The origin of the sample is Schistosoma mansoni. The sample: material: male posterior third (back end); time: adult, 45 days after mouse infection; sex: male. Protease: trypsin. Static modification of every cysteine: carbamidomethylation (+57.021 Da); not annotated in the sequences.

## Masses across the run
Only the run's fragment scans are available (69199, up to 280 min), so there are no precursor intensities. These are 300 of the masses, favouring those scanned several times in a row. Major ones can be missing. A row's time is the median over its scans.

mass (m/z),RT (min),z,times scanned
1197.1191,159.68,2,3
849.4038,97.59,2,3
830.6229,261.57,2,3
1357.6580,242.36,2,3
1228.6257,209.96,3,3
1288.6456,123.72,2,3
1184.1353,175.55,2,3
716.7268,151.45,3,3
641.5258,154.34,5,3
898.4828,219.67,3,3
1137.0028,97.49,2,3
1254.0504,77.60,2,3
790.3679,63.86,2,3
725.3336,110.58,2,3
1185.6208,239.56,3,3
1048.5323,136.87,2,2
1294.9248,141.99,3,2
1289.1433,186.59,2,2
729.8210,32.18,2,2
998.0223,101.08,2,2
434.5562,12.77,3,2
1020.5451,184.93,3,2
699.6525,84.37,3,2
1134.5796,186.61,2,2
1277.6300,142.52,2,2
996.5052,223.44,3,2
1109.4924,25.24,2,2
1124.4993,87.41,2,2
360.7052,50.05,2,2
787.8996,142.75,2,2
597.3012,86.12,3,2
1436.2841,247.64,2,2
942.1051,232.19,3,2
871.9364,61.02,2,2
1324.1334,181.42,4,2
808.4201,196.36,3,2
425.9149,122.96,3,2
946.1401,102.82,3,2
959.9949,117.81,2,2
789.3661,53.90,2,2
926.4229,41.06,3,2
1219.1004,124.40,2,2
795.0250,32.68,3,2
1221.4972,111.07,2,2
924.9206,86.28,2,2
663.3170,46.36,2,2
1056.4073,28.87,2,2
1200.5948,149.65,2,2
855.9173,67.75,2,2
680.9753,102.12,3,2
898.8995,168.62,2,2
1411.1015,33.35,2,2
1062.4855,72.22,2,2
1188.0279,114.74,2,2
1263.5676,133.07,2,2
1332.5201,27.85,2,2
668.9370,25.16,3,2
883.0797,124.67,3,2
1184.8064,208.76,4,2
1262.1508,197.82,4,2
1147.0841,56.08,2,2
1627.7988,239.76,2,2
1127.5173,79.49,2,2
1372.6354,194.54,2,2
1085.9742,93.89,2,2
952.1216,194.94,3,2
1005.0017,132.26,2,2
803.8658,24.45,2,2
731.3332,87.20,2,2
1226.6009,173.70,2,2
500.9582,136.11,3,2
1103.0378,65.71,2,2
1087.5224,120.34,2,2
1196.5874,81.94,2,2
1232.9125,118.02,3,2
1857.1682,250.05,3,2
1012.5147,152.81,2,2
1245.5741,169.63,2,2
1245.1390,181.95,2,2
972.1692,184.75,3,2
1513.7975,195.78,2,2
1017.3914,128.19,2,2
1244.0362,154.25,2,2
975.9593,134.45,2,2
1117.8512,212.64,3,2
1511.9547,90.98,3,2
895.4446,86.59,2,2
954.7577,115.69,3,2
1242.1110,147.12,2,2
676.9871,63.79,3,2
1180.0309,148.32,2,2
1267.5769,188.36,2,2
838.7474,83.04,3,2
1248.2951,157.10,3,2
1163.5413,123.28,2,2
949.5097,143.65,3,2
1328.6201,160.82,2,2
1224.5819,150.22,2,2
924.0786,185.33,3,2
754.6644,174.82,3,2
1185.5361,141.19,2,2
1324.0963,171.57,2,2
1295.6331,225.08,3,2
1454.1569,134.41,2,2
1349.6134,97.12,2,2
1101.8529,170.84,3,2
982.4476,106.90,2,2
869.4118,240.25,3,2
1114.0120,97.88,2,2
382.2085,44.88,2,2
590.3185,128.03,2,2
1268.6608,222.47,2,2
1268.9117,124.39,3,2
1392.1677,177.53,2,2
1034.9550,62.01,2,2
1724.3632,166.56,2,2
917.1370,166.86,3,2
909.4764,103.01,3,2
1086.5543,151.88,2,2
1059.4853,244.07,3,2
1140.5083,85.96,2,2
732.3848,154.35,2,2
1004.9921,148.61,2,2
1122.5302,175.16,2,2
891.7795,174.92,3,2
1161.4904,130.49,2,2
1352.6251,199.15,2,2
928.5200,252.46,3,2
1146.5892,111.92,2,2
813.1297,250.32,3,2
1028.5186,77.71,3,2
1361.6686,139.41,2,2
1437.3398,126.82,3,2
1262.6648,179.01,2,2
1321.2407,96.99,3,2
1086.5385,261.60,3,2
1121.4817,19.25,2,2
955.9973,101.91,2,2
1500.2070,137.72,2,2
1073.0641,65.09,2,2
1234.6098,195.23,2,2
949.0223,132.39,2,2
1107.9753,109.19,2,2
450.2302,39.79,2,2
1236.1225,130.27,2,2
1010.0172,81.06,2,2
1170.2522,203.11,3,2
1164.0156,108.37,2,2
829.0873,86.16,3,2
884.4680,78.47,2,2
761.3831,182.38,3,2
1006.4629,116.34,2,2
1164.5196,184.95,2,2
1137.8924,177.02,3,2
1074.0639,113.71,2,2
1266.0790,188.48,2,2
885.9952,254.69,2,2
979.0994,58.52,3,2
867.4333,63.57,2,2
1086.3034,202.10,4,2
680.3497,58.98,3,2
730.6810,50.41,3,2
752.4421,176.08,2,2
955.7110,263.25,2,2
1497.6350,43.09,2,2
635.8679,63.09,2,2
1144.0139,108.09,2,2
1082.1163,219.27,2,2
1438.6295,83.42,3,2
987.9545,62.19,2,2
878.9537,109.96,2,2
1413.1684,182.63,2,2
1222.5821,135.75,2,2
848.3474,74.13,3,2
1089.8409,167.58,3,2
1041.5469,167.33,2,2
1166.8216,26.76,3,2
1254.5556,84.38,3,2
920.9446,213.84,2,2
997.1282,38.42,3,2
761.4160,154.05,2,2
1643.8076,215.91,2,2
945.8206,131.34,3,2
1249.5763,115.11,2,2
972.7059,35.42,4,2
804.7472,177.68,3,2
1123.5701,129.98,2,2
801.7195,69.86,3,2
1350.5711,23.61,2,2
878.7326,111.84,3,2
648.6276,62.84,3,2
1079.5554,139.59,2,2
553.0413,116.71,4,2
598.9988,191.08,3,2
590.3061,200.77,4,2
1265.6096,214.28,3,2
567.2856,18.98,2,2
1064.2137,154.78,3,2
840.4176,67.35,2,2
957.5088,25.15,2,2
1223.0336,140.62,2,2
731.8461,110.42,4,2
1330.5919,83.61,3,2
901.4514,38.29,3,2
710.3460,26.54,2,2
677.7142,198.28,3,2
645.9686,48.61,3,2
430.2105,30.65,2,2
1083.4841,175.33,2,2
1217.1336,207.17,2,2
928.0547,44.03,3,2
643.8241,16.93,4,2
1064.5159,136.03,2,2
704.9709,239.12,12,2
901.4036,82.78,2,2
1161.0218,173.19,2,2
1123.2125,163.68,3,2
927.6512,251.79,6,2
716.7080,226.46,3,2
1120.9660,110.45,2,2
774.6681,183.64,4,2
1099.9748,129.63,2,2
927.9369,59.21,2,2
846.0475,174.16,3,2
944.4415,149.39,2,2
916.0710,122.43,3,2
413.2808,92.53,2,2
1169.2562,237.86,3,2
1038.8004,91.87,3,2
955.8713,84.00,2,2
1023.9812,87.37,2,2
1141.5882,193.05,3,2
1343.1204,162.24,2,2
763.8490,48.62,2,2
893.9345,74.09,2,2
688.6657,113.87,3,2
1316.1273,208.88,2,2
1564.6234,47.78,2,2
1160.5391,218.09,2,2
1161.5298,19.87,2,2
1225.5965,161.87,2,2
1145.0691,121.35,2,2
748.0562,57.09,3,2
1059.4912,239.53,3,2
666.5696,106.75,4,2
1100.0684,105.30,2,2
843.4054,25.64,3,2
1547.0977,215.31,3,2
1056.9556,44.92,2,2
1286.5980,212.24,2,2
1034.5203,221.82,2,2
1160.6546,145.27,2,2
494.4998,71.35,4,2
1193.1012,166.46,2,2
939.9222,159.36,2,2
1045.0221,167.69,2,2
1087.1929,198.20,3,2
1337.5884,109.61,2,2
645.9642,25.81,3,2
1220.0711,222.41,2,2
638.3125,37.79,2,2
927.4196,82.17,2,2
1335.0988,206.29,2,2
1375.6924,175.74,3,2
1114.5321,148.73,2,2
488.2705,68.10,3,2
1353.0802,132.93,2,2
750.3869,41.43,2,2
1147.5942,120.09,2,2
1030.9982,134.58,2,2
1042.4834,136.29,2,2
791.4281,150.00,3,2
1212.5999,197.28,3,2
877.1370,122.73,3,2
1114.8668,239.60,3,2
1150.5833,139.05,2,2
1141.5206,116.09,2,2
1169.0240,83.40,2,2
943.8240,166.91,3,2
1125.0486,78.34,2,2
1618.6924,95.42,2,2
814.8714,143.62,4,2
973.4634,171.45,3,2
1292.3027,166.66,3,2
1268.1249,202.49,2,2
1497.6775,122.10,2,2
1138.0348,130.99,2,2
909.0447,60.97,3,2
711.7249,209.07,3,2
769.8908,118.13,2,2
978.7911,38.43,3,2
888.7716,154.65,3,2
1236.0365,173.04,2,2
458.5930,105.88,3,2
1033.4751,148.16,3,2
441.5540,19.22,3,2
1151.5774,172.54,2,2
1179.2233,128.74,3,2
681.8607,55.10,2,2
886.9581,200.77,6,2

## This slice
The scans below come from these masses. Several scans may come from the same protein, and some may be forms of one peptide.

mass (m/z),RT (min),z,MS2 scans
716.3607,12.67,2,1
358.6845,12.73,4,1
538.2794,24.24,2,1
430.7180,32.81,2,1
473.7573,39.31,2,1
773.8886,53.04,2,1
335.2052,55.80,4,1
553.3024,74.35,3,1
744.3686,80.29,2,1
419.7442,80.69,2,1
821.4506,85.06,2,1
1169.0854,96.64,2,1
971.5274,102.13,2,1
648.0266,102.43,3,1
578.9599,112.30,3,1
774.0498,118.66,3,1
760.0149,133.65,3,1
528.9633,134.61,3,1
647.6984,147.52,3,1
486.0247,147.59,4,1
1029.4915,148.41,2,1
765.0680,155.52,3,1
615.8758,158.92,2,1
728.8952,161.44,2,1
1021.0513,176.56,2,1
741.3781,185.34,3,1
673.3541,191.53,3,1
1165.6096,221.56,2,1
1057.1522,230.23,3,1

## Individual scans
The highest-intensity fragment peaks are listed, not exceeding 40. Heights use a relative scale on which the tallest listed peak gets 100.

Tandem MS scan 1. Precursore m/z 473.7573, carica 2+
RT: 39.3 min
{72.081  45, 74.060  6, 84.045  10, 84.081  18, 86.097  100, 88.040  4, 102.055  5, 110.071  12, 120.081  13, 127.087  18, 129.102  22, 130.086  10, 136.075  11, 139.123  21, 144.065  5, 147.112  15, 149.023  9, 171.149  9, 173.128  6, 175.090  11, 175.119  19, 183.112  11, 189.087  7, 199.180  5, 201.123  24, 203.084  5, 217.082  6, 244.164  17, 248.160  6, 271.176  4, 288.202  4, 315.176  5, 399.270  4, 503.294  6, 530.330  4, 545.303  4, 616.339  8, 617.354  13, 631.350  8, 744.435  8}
Peak labels:
* 175.119 = y1
* 288.202 = y2
* 503.294 = y4
* 631.350 = y5
* 744.435 = y6
* 203.084 = b2
* 271.176 = y2-NH3
* 175.090 = a2
* 74.060 = T immonium
* 84.045 = Q-NH3 immonium
* 86.097 = L/I immonium
Assignment: AMLQTNIR
Confidence: fairly high, 90%
Alternative assignments: none close
From: Clathrin heavy chain (A0A3Q0KQD5)

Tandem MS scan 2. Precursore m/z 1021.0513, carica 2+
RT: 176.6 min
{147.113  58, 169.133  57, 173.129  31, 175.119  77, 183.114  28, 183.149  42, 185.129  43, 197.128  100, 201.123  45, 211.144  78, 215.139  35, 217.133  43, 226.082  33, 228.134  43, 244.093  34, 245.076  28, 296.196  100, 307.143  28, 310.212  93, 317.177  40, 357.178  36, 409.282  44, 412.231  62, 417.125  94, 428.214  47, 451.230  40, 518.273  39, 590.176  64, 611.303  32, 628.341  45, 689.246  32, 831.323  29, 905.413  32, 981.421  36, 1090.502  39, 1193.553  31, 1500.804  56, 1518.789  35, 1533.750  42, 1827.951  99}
Peak labels:
* 147.113 = y1
* 1533.750 = y14
* 211.144 = b2
* 310.212 = b3
* 409.282 = b4
* 183.149 = a2
Assignment: LPVVVGGLLDVDCSEDIIK
Confidence: fairly high, 90%
Alternative assignments: none close
From: Clathrin heavy chain (A0A3Q0KQD5)

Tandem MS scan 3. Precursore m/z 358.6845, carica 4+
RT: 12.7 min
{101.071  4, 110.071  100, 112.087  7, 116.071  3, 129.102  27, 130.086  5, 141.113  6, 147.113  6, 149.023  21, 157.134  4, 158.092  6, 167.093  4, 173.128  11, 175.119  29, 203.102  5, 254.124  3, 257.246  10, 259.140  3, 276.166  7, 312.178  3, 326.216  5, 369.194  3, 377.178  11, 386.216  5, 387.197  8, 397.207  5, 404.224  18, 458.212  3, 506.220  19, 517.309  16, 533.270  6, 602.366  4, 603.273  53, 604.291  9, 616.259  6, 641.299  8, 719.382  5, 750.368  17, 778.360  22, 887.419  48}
Peak labels:
* 175.119 = y1
* 276.166 = y2
* 404.224 = y3
* 517.309 = y4
* 778.360 = b7
* 458.212 = b8^2
* 158.092 = y1-NH3
* 259.140 = y2-NH3
* 386.216 = y3-H2O
* 387.197 = y3-NH3
* 750.368 = a7
* 101.071 = Q immonium
* 110.071 = H immonium
* 112.087 = R-NH3 immonium
Assignment: HNRPSEGHLQTR
Confidence: fairly high, 90%
Alternative assignments: none close
From: Clathrin heavy chain (A0A3Q0KQD5)

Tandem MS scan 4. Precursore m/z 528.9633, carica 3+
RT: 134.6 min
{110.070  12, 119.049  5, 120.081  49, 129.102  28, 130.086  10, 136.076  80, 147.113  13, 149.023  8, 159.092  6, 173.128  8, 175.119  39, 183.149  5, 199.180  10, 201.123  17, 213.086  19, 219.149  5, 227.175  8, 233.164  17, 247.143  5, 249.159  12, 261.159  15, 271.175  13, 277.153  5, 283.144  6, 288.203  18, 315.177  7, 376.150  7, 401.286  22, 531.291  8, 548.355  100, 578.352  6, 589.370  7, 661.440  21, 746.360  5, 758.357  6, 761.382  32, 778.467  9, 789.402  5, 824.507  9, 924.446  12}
Peak labels:
* 175.119 = y1
* 288.203 = y2
* 401.286 = y3
* 548.355 = y4
* 661.440 = y5
* 824.507 = y6
* 761.382 = b7
* 924.446 = b8
* 271.175 = y2-NH3
* 531.291 = b5-H2O
* 199.180 = internal LL-CO
* 213.086 = internal PD
* 227.175 = internal LL
* 233.164 = internal IF-CO
* 249.159 = internal YI-CO
* 261.159 = internal IF
* 277.153 = internal YI
* 376.150 = internal PDY
* 120.081 = F immonium
* 136.076 = Y immonium
Assignment: KVGYTPDYIFLLR
Confidence: high, 99%
Alternative assignments: none close
From: Clathrin heavy chain (A0A3Q0KQD5)

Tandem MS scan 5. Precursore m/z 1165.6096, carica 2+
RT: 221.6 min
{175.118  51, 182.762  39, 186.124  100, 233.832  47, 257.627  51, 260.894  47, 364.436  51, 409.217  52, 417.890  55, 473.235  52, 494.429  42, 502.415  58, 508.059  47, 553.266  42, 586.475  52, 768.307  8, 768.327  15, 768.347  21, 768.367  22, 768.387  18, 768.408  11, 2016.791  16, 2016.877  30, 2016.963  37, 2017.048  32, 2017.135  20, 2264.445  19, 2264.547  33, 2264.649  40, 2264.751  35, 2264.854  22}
Peak labels: none
Assignment: unidentified

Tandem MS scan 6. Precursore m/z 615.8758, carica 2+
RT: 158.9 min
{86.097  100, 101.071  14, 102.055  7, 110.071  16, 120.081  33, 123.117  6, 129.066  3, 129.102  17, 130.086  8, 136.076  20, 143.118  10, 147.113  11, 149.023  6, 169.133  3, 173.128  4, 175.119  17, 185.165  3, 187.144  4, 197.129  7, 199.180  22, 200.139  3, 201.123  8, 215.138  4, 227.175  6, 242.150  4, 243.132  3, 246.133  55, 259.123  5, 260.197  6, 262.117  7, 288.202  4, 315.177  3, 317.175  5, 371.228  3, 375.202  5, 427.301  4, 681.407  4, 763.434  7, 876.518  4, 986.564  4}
Peak labels:
* 147.113 = y1
* 260.197 = y2
* 763.434 = y6
* 876.518 = y7
* 227.175 = b2
* 129.102 = y1-H2O
* 130.086 = y1-NH3
* 371.228 = y3-H2O
* 986.564 = y8-H2O
* 199.180 = a2
* 215.138 = internal IE-CO
* 242.150 = internal LQ
* 243.132 = internal IE
* 262.117 = internal FN
* 375.202 = internal IFN
* 86.097 = L/I immonium
* 101.071 = Q immonium
* 102.055 = E immonium
* 120.081 = F immonium
Assignment: LLQIFNIELK
Confidence: high, 99%
Alternative assignments: none close
From: Clathrin heavy chain (A0A3Q0KQD5)

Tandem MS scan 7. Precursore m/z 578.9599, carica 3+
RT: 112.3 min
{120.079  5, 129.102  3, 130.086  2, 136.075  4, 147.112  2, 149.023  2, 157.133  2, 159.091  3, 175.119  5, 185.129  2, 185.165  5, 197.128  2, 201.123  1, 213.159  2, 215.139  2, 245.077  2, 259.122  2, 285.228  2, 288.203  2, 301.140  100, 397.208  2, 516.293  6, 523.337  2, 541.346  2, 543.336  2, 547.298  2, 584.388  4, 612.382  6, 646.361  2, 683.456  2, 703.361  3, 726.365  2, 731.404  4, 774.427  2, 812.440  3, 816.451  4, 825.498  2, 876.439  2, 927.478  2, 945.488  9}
Peak labels:
* 175.119 = y1
* 731.404 = y6
* 120.079 = F immonium
Assignment: GQFNTDELVAEVEKR
Confidence: low, 60%
Alternative assignments: none close
From: Clathrin heavy chain (A0A3Q0KQD5), if the peptide is right

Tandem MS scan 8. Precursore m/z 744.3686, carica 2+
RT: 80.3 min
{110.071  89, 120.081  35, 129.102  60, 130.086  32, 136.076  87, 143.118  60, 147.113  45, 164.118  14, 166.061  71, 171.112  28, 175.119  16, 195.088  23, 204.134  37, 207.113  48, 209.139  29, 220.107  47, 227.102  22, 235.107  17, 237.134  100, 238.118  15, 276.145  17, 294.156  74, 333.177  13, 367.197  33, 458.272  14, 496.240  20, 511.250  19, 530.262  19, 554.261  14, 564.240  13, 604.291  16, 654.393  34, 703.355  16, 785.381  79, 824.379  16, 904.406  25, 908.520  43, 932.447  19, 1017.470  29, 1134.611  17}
Peak labels:
* 147.113 = y1
* 204.134 = y2
* 367.197 = y3
* 530.262 = y4
* 785.381 = y7
* 932.447 = y8
* 237.134 = b2
* 294.156 = b3
* 703.355 = b6
* 129.102 = y1-H2O
* 130.086 = y1-NH3
* 276.145 = b3-H2O
* 209.139 = a2
* 195.088 = internal HG
* 110.071 = H immonium
* 120.081 = F immonium
* 136.076 = Y immonium
Assignment: VHGVYFPGTYYGK
Confidence: high, 99%
Alternative assignments: none close
From: ATP synthase f chain, mitochondrial-related (G4LVE7)

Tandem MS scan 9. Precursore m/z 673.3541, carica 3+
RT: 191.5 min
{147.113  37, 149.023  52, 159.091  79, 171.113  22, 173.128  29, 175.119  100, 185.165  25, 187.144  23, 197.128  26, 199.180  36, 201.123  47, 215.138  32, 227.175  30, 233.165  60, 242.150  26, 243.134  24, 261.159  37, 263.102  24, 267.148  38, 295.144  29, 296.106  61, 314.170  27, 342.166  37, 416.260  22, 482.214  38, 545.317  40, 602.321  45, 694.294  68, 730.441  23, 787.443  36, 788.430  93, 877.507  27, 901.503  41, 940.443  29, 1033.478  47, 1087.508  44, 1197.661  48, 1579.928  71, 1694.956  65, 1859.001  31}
Peak labels:
* 175.119 = y1
* 545.317 = y4
* 787.443 = y6
* 1197.661 = y10
* 1579.928 = y13
* 1694.956 = y14
* 1033.478 = b8
* 296.106 = a2
* 314.170 = internal DVV
* 159.091 = W immonium
Assignment: CYDLLRPDVVLELAWR
Confidence: fairly high, 90%
Alternative assignments: none close
From: Clathrin heavy chain (A0A3Q0KQD5)

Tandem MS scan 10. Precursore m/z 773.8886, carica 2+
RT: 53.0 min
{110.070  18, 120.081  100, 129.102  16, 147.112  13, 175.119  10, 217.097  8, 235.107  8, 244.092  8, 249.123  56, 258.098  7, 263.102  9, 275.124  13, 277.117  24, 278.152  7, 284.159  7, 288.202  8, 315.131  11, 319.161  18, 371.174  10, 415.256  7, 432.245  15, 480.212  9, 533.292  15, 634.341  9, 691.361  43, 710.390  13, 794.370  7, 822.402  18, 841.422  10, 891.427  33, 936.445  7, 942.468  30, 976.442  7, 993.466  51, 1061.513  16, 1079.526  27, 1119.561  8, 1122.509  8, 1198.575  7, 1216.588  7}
Peak labels:
* 147.112 = y1
* 1119.561 = y10
* 244.092 = b3
* 315.131 = b4
* 129.102 = y1-H2O
Assignment: GGEAITEIQNQTSAK
Confidence: fairly high, 90%
Alternative assignments: none close
From: Rna-binding protein related (A0A3Q0KFM9)

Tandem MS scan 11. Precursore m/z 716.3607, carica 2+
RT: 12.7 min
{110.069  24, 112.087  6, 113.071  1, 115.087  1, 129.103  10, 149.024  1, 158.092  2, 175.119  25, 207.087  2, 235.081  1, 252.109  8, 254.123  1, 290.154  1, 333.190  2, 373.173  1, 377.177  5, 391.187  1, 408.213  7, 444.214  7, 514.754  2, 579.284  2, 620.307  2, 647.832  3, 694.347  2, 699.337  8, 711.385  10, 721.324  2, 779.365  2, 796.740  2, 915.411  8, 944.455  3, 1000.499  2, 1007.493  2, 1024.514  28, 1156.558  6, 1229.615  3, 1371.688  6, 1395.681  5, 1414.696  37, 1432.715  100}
Peak labels:
* 175.119 = y1
* 711.385 = y6
* 1024.514 = y9
* 647.832 = y11^2
* 252.109 = b2
* 408.213 = b3
* 915.411 = b8
* 514.754 = b9^2
* 1156.558 = b10
* 158.092 = y1-NH3
* 1007.493 = y9-NH3
* 235.081 = b2-NH3
* 391.187 = b3-NH3
* 620.307 = b11-H2O^2
* 110.069 = H immonium
* 112.087 = R-NH3 immonium
Assignment: HNRPSEGHLQTR
Confidence: high, 99%
Alternative assignments: none close
From: Clathrin heavy chain (A0A3Q0KQD5)

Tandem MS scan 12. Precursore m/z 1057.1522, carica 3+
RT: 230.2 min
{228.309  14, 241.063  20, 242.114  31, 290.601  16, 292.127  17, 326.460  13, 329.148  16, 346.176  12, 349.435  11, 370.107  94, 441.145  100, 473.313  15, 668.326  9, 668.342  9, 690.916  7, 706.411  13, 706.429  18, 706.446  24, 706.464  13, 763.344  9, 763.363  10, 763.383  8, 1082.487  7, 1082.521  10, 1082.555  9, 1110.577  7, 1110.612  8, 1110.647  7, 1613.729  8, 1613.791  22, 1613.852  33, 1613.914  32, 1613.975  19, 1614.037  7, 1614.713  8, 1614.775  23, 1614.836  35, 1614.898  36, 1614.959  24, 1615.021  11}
Peak labels: none
Assignment: unassigned

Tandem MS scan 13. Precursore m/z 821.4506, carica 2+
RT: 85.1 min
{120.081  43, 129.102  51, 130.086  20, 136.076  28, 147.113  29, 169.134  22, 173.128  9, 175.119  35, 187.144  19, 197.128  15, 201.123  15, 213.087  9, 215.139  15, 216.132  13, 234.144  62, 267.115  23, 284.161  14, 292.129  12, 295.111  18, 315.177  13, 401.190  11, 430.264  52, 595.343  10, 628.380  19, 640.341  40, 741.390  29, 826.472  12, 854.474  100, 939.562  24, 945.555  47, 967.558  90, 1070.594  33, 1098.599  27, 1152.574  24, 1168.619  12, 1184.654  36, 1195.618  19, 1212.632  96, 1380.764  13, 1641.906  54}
Peak labels:
* 147.113 = y1
* 234.144 = y2
* 430.264 = y4
* 640.341 = b6
* 741.390 = b7
* 854.474 = b8
* 967.558 = b9
* 1098.599 = b10
* 1212.632 = b11
* 129.102 = y1-H2O
* 130.086 = y1-NH3
* 216.132 = y2-H2O
* 1195.618 = b11-NH3
* 826.472 = a8
* 939.562 = a9
* 1641.906 = prec
* 169.134 = internal PV-CO
* 173.128 = internal IS-CO
* 187.144 = internal TI-CO
* 197.128 = internal PV
* 201.123 = internal IS
* 215.139 = internal TI
* 284.161 = internal PVS
Assignment: RPISADTIIMNPVSK
Confidence: high, 99%
Alternative assignments: none close
From: Clathrin heavy chain (A0A3Q0KQD5)

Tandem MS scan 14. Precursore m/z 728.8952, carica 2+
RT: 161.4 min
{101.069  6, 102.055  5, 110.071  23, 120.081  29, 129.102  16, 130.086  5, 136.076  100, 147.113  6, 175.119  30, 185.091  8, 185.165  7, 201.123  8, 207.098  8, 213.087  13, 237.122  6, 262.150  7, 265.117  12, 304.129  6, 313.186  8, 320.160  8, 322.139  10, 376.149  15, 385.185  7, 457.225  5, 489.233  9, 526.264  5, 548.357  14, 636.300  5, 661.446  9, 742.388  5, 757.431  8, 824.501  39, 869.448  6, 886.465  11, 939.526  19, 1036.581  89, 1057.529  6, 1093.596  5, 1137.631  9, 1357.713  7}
Compared with scan 4, the neutral mass is about 128.09 Da lighter. Shared peaks include scan 4's y1, y4 and y6.
Peak labels:
* 175.119 = y1
* 548.357 = y4
* 824.501 = y6
* 939.526 = y7
* 1036.581 = y8
* 1137.631 = y9
* 1357.713 = y11
* 320.160 = b3
* 129.102 = a2
* 185.091 = internal PD-CO
* 213.087 = internal PD
* 237.122 = internal YT-CO
* 265.117 = internal YT
* 304.129 = internal GYT-H2O
* 322.139 = internal GYT
* 376.149 = internal PDY
* 489.233 = internal PDYI
* 636.300 = internal PDYIF
* 120.081 = F immonium
* 136.076 = Y immonium
Assignment: VGYTPDYIFLLR
Confidence: high, 99%
Alternative assignments: none close
From: Clathrin heavy chain (A0A3Q0KQD5)

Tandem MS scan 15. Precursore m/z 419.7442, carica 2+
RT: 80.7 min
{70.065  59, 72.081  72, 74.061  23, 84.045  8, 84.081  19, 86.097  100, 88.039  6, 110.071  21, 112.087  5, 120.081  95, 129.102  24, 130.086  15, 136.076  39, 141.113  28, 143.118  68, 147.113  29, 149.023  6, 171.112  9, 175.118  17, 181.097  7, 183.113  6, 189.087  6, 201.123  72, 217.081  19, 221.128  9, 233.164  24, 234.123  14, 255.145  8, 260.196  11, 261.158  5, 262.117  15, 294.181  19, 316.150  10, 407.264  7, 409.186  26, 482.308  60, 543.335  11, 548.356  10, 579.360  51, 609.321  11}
Peak labels:
* 147.113 = y1
* 260.196 = y2
* 407.264 = y3
* 171.112 = b2
* 129.102 = y1-H2O
* 130.086 = y1-NH3
* 143.118 = a2
* 409.186 = internal NFF
* 72.081 = V immonium
* 84.081 = K-NH3 immonium
* 86.097 = L/I immonium
* 120.081 = F immonium
Assignment: AVNFFIK
Confidence: high, 98%
Alternative assignments: none close
From: Clathrin heavy chain (A0A3Q0KQD5)

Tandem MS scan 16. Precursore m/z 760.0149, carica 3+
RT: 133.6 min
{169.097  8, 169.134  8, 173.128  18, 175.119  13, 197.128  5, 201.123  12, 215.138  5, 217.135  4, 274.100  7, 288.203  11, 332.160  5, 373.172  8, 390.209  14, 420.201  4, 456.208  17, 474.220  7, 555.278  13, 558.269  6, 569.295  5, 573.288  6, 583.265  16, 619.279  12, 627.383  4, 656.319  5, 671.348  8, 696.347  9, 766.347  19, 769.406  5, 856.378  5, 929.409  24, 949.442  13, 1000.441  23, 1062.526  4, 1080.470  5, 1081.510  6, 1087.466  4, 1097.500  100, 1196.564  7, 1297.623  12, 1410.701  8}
Peak labels:
* 175.119 = y1
* 420.201 = y3
* 583.265 = y4
* 696.347 = y5
* 856.378 = y6
* 1000.441 = y8
* 1087.466 = y9
* 929.409 = y15^2
* 558.269 = b5
* 671.348 = b6
* 949.442 = b8
* 1062.526 = b9
Assignment: SGYLHLYDIESGSCIYMNR
Confidence: high, 99%
Alternative assignments: none close
From: Clathrin heavy chain (A0A3Q0KQD5)

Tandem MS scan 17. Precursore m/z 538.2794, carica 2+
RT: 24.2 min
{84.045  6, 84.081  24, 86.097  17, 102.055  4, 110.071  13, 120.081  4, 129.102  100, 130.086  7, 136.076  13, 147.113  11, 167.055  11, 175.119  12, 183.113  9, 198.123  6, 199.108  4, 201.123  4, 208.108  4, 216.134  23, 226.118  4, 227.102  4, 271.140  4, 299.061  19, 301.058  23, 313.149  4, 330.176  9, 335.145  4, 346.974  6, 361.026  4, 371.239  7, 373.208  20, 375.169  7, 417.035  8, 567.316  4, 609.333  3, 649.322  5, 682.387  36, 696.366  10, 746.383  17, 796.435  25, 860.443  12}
Peak labels:
* 175.119 = y1
* 746.383 = y6
* 216.134 = b2
* 330.176 = b3
* 371.239 = y3-CH4SO
* 682.387 = y6-CH4SO
* 198.123 = b2-H2O
* 199.108 = b2-NH3
* 313.149 = b3-NH3
* 84.081 = K-NH3 immonium
* 86.097 = L/I immonium
Assignment: SKNPVDM[Oxidation]LR
Confidence: high, 99%
Alternative assignments: none close
From: ATP synthase f chain, mitochondrial-related (G4LVE7)

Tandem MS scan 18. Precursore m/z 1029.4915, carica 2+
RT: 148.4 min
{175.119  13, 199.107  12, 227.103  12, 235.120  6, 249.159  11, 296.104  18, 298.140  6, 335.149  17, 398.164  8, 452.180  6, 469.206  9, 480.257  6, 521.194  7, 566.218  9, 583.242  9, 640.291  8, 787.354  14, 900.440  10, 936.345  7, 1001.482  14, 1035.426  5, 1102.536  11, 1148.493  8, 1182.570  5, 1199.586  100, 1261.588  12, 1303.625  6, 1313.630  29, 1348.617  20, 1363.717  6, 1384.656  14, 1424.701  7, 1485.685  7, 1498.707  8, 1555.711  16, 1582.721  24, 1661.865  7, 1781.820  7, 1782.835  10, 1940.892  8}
Peak labels:
* 175.119 = y1
* 480.257 = y4
* 640.291 = y5
* 787.354 = y6
* 900.440 = y7
* 1001.482 = y8
* 1102.536 = y9
* 1199.586 = y10
* 1313.630 = y11
* 1384.656 = y12
* 1498.707 = y13
* 1555.711 = y14
* 1781.820 = y16
* 1182.570 = y10-NH3
* 249.159 = a2
* 199.107 = internal PT
* 227.103 = internal PE
* 398.164 = internal PEGN
* 469.206 = internal PEGNA
* 583.242 = internal PEGNAN
* 1782.835 = y16 13C
Assignment: YIPEGNANPTTLFCFASR
Confidence: high, 99%
Alternative assignments: none close
From: Clathrin heavy chain (A0A3Q0KQD5)
Likely co-fragmented peptide: CYTCAFCSVPFNPHSLLVNEQDDCR (3+), giving y2 335.149, y7 936.345, y9 1148.493, y10 1261.588, y11 1348.617, y13 1582.721, y16 1940.892

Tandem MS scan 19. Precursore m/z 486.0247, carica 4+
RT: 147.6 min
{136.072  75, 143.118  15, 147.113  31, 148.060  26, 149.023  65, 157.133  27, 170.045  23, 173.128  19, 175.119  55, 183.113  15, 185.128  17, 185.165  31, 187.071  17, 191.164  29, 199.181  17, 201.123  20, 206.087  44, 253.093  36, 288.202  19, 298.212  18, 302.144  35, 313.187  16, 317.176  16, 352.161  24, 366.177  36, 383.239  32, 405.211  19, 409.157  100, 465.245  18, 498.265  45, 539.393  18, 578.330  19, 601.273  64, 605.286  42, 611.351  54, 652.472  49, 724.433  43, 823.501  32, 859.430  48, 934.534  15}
Peak labels:
* 147.113 = y1
* 383.239 = y3
* 498.265 = y4
* 611.351 = y5
* 724.433 = y6
* 823.501 = y7
* 405.211 = b3
* 934.534 = y8-NH3
* 859.430 = b8-H2O
* 313.187 = internal AIQ
* 352.161 = internal DHV
* 366.177 = internal IDH
* 465.245 = internal IDHV
Assignment: KFEVNTSAIQVLIDHVK
Confidence: fairly high, 90%
Alternative assignments: none close
From: Clathrin heavy chain (A0A3Q0KQD5)

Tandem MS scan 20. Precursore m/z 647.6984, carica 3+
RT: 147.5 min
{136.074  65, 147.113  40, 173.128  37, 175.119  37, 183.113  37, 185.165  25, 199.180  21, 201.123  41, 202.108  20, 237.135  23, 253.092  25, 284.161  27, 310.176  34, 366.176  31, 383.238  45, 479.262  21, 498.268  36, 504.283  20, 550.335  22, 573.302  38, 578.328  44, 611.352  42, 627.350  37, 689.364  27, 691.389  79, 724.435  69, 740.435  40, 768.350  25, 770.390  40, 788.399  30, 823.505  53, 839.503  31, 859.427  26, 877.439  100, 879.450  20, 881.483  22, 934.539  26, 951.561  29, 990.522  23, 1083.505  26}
The same neutral mass as scan 19, at another charge and at about the same time. The peaks in common include that scan's y1, y3, y4, y5, y6 and y7.
Peak labels:
* 147.113 = y1
* 383.238 = y3
* 498.268 = y4
* 611.352 = y5
* 724.435 = y6
* 823.505 = y7
* 951.561 = y8
* 504.283 = b4
* 877.439 = b8
* 990.522 = b9
* 934.539 = y8-NH3
* 788.399 = b7-H2O
* 859.427 = b8-H2O
* 366.176 = internal IDH
* 479.262 = internal LIDH
Assignment: KFEVNTSAIQVLIDHVK
Confidence: high, 99%
Alternative assignments: none close
From: Clathrin heavy chain (A0A3Q0KQD5)

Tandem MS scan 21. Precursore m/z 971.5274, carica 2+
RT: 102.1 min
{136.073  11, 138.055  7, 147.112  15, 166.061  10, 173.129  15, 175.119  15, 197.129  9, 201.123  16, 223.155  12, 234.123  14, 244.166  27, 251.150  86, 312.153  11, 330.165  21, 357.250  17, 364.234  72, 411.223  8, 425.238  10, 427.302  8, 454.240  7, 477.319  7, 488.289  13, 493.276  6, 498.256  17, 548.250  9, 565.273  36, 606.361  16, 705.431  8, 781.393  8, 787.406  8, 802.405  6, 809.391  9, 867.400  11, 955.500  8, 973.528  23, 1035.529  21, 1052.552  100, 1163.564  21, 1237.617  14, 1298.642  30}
Peak labels:
* 147.112 = y1
* 244.166 = y2
* 488.289 = y4
* 787.406 = y7
* 955.500 = y9
* 1052.552 = y10
* 1237.617 = y12
* 251.150 = b2
* 364.234 = b3
* 477.319 = b4
* 606.361 = b5
* 705.431 = b6
* 1035.529 = y10-NH3
* 223.155 = a2
* 493.276 = internal HIIE
* 565.273 = internal PPAGNQ
Assignment: LHIIEVGQPPAGNQPFPK
Confidence: high, 99%
Alternative assignments: none close
From: Clathrin heavy chain (A0A3Q0KQD5)

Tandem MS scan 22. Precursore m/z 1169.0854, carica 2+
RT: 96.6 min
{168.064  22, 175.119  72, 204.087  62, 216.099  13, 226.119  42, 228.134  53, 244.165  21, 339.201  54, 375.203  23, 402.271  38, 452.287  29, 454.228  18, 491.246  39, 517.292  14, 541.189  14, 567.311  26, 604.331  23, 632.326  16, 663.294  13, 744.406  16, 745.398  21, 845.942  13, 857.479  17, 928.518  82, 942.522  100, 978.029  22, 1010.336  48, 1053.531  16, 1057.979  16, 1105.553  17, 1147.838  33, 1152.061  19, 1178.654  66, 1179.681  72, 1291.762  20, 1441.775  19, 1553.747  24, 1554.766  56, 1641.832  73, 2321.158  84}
Peak labels:
* 175.119 = y1
* 744.406 = y6
* 857.479 = y7
* 928.518 = y8
* 1178.654 = y10
* 1641.832 = y14
* 216.099 = b2
Assignment: QSIETHSNFDHIALAQQLER
Confidence: fairly high, 90%
Alternative assignments: none close
From: Clathrin heavy chain (A0A3Q0KQD5)

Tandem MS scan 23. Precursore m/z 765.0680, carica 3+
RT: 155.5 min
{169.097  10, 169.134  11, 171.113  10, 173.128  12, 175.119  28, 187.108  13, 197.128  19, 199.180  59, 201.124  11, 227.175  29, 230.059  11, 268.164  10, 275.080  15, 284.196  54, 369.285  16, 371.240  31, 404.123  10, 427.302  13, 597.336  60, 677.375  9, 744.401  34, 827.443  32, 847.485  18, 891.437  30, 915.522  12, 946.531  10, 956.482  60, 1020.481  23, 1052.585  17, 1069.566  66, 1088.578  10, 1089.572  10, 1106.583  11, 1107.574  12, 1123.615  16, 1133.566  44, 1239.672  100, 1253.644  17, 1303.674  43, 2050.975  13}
Peak labels:
* 915.522 = y9
* 1052.585 = y10
* 1123.615 = y11
* 275.080 = b2
* 404.123 = b3
* 1106.583 = y11-NH3
Assignment: CNEPAVWSLLAHAQLAQGSIK
Confidence: fairly high, 90%
Alternative assignments: none close
From: Clathrin heavy chain (A0A3Q0KQD5)

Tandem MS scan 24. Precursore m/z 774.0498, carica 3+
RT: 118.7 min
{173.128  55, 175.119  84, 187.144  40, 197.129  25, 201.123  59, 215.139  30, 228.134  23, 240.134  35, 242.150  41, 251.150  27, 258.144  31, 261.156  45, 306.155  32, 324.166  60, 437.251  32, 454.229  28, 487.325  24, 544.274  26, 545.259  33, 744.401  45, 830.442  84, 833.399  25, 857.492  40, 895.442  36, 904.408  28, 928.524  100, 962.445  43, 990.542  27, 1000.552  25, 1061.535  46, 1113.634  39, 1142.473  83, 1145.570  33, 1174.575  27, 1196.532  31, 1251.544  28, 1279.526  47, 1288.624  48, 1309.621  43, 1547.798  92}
Compared with scan 22, the neutral mass is about 17.03 Da lighter. The peaks in common include that scan's y1, y6, y7 and y8.
Peak labels:
* 175.119 = y1
* 744.401 = y6
* 857.492 = y7
* 928.524 = y8
* 1061.535 = y18^2
* 1142.473 = b10
* 1279.526 = b11
* 1251.544 = a11
Assignment: [Gln->pyro-Glu]-QSIETHSNFDHIALAQQLER
Confidence: fairly high, 90%
Alternative assignments: none close
From: Clathrin heavy chain (A0A3Q0KQD5)

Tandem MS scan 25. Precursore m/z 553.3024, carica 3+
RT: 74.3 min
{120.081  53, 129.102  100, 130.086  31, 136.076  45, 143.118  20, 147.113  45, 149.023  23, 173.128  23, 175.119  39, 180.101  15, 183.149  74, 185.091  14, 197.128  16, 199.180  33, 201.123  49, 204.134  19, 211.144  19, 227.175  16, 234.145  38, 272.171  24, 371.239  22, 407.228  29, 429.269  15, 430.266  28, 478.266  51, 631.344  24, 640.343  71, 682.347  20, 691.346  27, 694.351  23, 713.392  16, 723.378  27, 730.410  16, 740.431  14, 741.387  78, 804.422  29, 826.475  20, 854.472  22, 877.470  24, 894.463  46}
Relative to scan 13, the neutral mass is about 16.00 Da heavier. Recurring here: scan 13's b6, b7, b8, y1, y2 and y4.
Peak labels:
* 147.113 = y1
* 234.145 = y2
* 430.266 = y4
* 691.346 = y6
* 804.422 = y7
* 640.343 = b6
* 741.387 = b7
* 854.472 = b8
* 129.102 = y1-H2O
* 130.086 = y1-NH3
* 740.431 = y7-CH4SO
* 175.119 = b3-H2O^2
* 723.378 = b7-H2O
* 713.392 = a7
* 826.475 = a8
Assignment: RPISADTIIM[Oxidation]NPVSK
Confidence: high, 99%
Alternative assignments: none close
From: Clathrin heavy chain (A0A3Q0KQD5)

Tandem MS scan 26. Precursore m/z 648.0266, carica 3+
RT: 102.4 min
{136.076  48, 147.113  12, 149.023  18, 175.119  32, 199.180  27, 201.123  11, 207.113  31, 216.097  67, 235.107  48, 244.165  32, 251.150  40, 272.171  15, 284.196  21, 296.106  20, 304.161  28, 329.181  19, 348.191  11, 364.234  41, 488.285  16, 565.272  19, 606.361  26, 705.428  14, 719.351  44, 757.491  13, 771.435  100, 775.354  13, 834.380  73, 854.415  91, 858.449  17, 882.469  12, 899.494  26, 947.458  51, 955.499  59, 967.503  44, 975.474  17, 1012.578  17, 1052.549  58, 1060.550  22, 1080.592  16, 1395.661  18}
The same neutral mass as scan 21, in a different charge state and at about the same time. The peaks in common include scan 21's b3, b5, b6, y1, y2, y4, y9 and y10.
Peak labels:
* 147.113 = y1
* 244.165 = y2
* 488.285 = y4
* 858.449 = y8
* 955.499 = y9
* 1052.549 = y10
* 251.150 = b2
* 364.234 = b3
* 606.361 = b5
* 705.428 = b6
* 565.272 = internal PPAGNQ
Assignment: LHIIEVGQPPAGNQPFPK
Confidence: fairly high, 90%
Alternative assignments: none close
From: Clathrin heavy chain (A0A3Q0KQD5)
Likely co-fragmented peptide: YALLDSSCIPR (2+), giving y1 175.119, b2 235.107, y2 272.171, b3 348.191, y6 719.351, y7 834.380, y8 947.458, y9 1060.550

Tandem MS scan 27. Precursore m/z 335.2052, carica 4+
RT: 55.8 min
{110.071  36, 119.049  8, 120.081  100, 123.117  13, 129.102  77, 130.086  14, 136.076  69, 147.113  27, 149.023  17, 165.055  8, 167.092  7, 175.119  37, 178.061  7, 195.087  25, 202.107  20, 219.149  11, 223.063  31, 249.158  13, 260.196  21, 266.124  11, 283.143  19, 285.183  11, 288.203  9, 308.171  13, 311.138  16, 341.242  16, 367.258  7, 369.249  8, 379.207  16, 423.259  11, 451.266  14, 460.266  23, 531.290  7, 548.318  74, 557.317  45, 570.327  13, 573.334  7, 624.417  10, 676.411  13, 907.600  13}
Peak labels:
* 175.119 = y1
* 288.203 = y2
* 451.266 = y3
* 548.318 = y4
* 676.411 = y5
* 266.124 = b3
* 379.207 = b4
* 531.290 = y4-NH3
* 308.171 = internal GHI
* 110.071 = H immonium
* 136.076 = Y immonium
Assignment: AGHIALVKPYLR
Confidence: high, 99%
Alternative assignments: none close
From: Clathrin heavy chain (A0A3Q0KQD5)

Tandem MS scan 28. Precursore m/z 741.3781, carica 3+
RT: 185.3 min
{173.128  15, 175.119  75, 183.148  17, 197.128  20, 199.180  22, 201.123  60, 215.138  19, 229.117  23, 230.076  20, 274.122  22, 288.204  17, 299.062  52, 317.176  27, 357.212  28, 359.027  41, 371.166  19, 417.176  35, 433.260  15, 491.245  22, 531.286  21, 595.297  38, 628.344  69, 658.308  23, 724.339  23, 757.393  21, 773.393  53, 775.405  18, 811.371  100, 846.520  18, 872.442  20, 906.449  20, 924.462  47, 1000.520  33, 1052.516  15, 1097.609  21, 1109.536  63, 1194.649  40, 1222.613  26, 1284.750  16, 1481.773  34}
Peak labels:
* 175.119 = y1
* 595.297 = y4
* 724.339 = y5
* 811.371 = y6
* 924.462 = y7
* 1052.516 = y8
* 1109.536 = y9
* 1222.613 = y10
* 357.212 = b3
* 872.442 = b8
* 1000.520 = b9
* 906.449 = y7-H2O
* 1481.773 = b14-NH3
* 173.128 = internal LS-CO
* 201.123 = internal LS
* 229.117 = internal DI
* 417.176 = internal PFGD
Assignment: KDIPFGDVQLGQLSEWFSR
Confidence: high, 99%
Alternative assignments: none close
From: ATP synthase f chain, mitochondrial-related (G4LVE7)

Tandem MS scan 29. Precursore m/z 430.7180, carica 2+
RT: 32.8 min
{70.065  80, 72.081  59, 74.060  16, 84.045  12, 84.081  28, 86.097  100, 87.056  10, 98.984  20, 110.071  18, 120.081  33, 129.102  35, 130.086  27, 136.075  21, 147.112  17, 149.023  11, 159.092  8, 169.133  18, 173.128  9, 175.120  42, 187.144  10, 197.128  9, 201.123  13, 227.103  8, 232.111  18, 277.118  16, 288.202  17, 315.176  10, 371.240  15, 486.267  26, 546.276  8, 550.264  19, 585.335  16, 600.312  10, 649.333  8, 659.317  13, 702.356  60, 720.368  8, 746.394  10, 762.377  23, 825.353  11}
Peak labels:
* 175.120 = y1
* 288.202 = y2
* 550.264 = y4
* 649.333 = y5
* 371.240 = y3-CH4SO
* 486.267 = y4-CH4SO
* 585.335 = y5-CH4SO
* 87.056 = a1
* 70.065 = P immonium
* 72.081 = V immonium
* 86.097 = L/I immonium
Assignment: NPVDM[Oxidation]LR
Confidence: high, 99%
Alternative assignments: none close
From: ATP synthase f chain, mitochondrial-related (G4LVE7)

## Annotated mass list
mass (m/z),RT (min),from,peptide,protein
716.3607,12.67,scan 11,HNRPSEGHLQTR,Clathrin heavy chain (A0A3Q0KQD5)
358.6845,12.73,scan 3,HNRPSEGHLQTR,Clathrin heavy chain (A0A3Q0KQD5)
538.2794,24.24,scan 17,SKNPVDM[Oxidation]LR,"ATP synthase f chain, mitochondrial-related (G4LVE7)"
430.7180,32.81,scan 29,NPVDM[Oxidation]LR,"ATP synthase f chain, mitochondrial-related (G4LVE7)"
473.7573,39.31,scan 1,AMLQTNIR,Clathrin heavy chain (A0A3Q0KQD5)
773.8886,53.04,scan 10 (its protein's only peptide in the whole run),GGEAITEIQNQTSAK,Rna-binding protein related (A0A3Q0KFM9) (rests on one peptide)
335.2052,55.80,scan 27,AGHIALVKPYLR,Clathrin heavy chain (A0A3Q0KQD5)
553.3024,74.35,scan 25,RPISADTIIM[Oxidation]NPVSK,Clathrin heavy chain (A0A3Q0KQD5)
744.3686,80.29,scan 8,VHGVYFPGTYYGK,"ATP synthase f chain, mitochondrial-related (G4LVE7)"
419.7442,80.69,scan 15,AVNFFIK,Clathrin heavy chain (A0A3Q0KQD5)
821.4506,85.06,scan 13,RPISADTIIMNPVSK,Clathrin heavy chain (A0A3Q0KQD5)
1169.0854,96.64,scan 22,QSIETHSNFDHIALAQQLER,Clathrin heavy chain (A0A3Q0KQD5)
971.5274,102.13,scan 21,LHIIEVGQPPAGNQPFPK,Clathrin heavy chain (A0A3Q0KQD5)
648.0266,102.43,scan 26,LHIIEVGQPPAGNQPFPK,Clathrin heavy chain (A0A3Q0KQD5)
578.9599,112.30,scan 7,GQFNTDELVAEVEKR (uncertain),"Clathrin heavy chain (A0A3Q0KQD5), if the peptide is right"
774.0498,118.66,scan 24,[Gln->pyro-Glu]-QSIETHSNFDHIALAQQLER,Clathrin heavy chain (A0A3Q0KQD5)
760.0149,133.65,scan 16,SGYLHLYDIESGSCIYMNR,Clathrin heavy chain (A0A3Q0KQD5)
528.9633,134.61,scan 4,KVGYTPDYIFLLR,Clathrin heavy chain (A0A3Q0KQD5)
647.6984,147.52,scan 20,KFEVNTSAIQVLIDHVK,Clathrin heavy chain (A0A3Q0KQD5)
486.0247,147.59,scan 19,KFEVNTSAIQVLIDHVK,Clathrin heavy chain (A0A3Q0KQD5)
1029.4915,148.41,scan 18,YIPEGNANPTTLFCFASR,Clathrin heavy chain (A0A3Q0KQD5)
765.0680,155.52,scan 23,CNEPAVWSLLAHAQLAQGSIK,Clathrin heavy chain (A0A3Q0KQD5)
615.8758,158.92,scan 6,LLQIFNIELK,Clathrin heavy chain (A0A3Q0KQD5)
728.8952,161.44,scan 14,VGYTPDYIFLLR,Clathrin heavy chain (A0A3Q0KQD5)
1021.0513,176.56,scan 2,LPVVVGGLLDVDCSEDIIK,Clathrin heavy chain (A0A3Q0KQD5)
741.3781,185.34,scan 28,KDIPFGDVQLGQLSEWFSR,"ATP synthase f chain, mitochondrial-related (G4LVE7)"
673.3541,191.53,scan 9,CYDLLRPDVVLELAWR,Clathrin heavy chain (A0A3Q0KQD5)
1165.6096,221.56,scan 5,unassigned,-
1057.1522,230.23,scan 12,unassigned,-

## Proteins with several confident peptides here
- Scans 1, 2, 3, 4, 6, 9, 11, 13, 14, 15, 16, 18, 19, 20, 21, 22, 23, 24, 25, 26 and 27: 16 peptides of Clathrin heavy chain (A0A3Q0KQD5). These scans cover residues 65-79, 88-97, 205-222, 229-246, 280-298, 508-520, 573-584, 670-677, 813-831, 1075-1091, 1103-1123, 1436-1454, 1485-1504 and 1576-1591 of its 1685 residues. Scan 7 may belong here too.
- Scans 8, 17, 28 and 29: 4 peptides of ATP synthase f chain, mitochondrial-related (G4LVE7). These scans cover residues 15-46 and 48-56 of its 108 residues.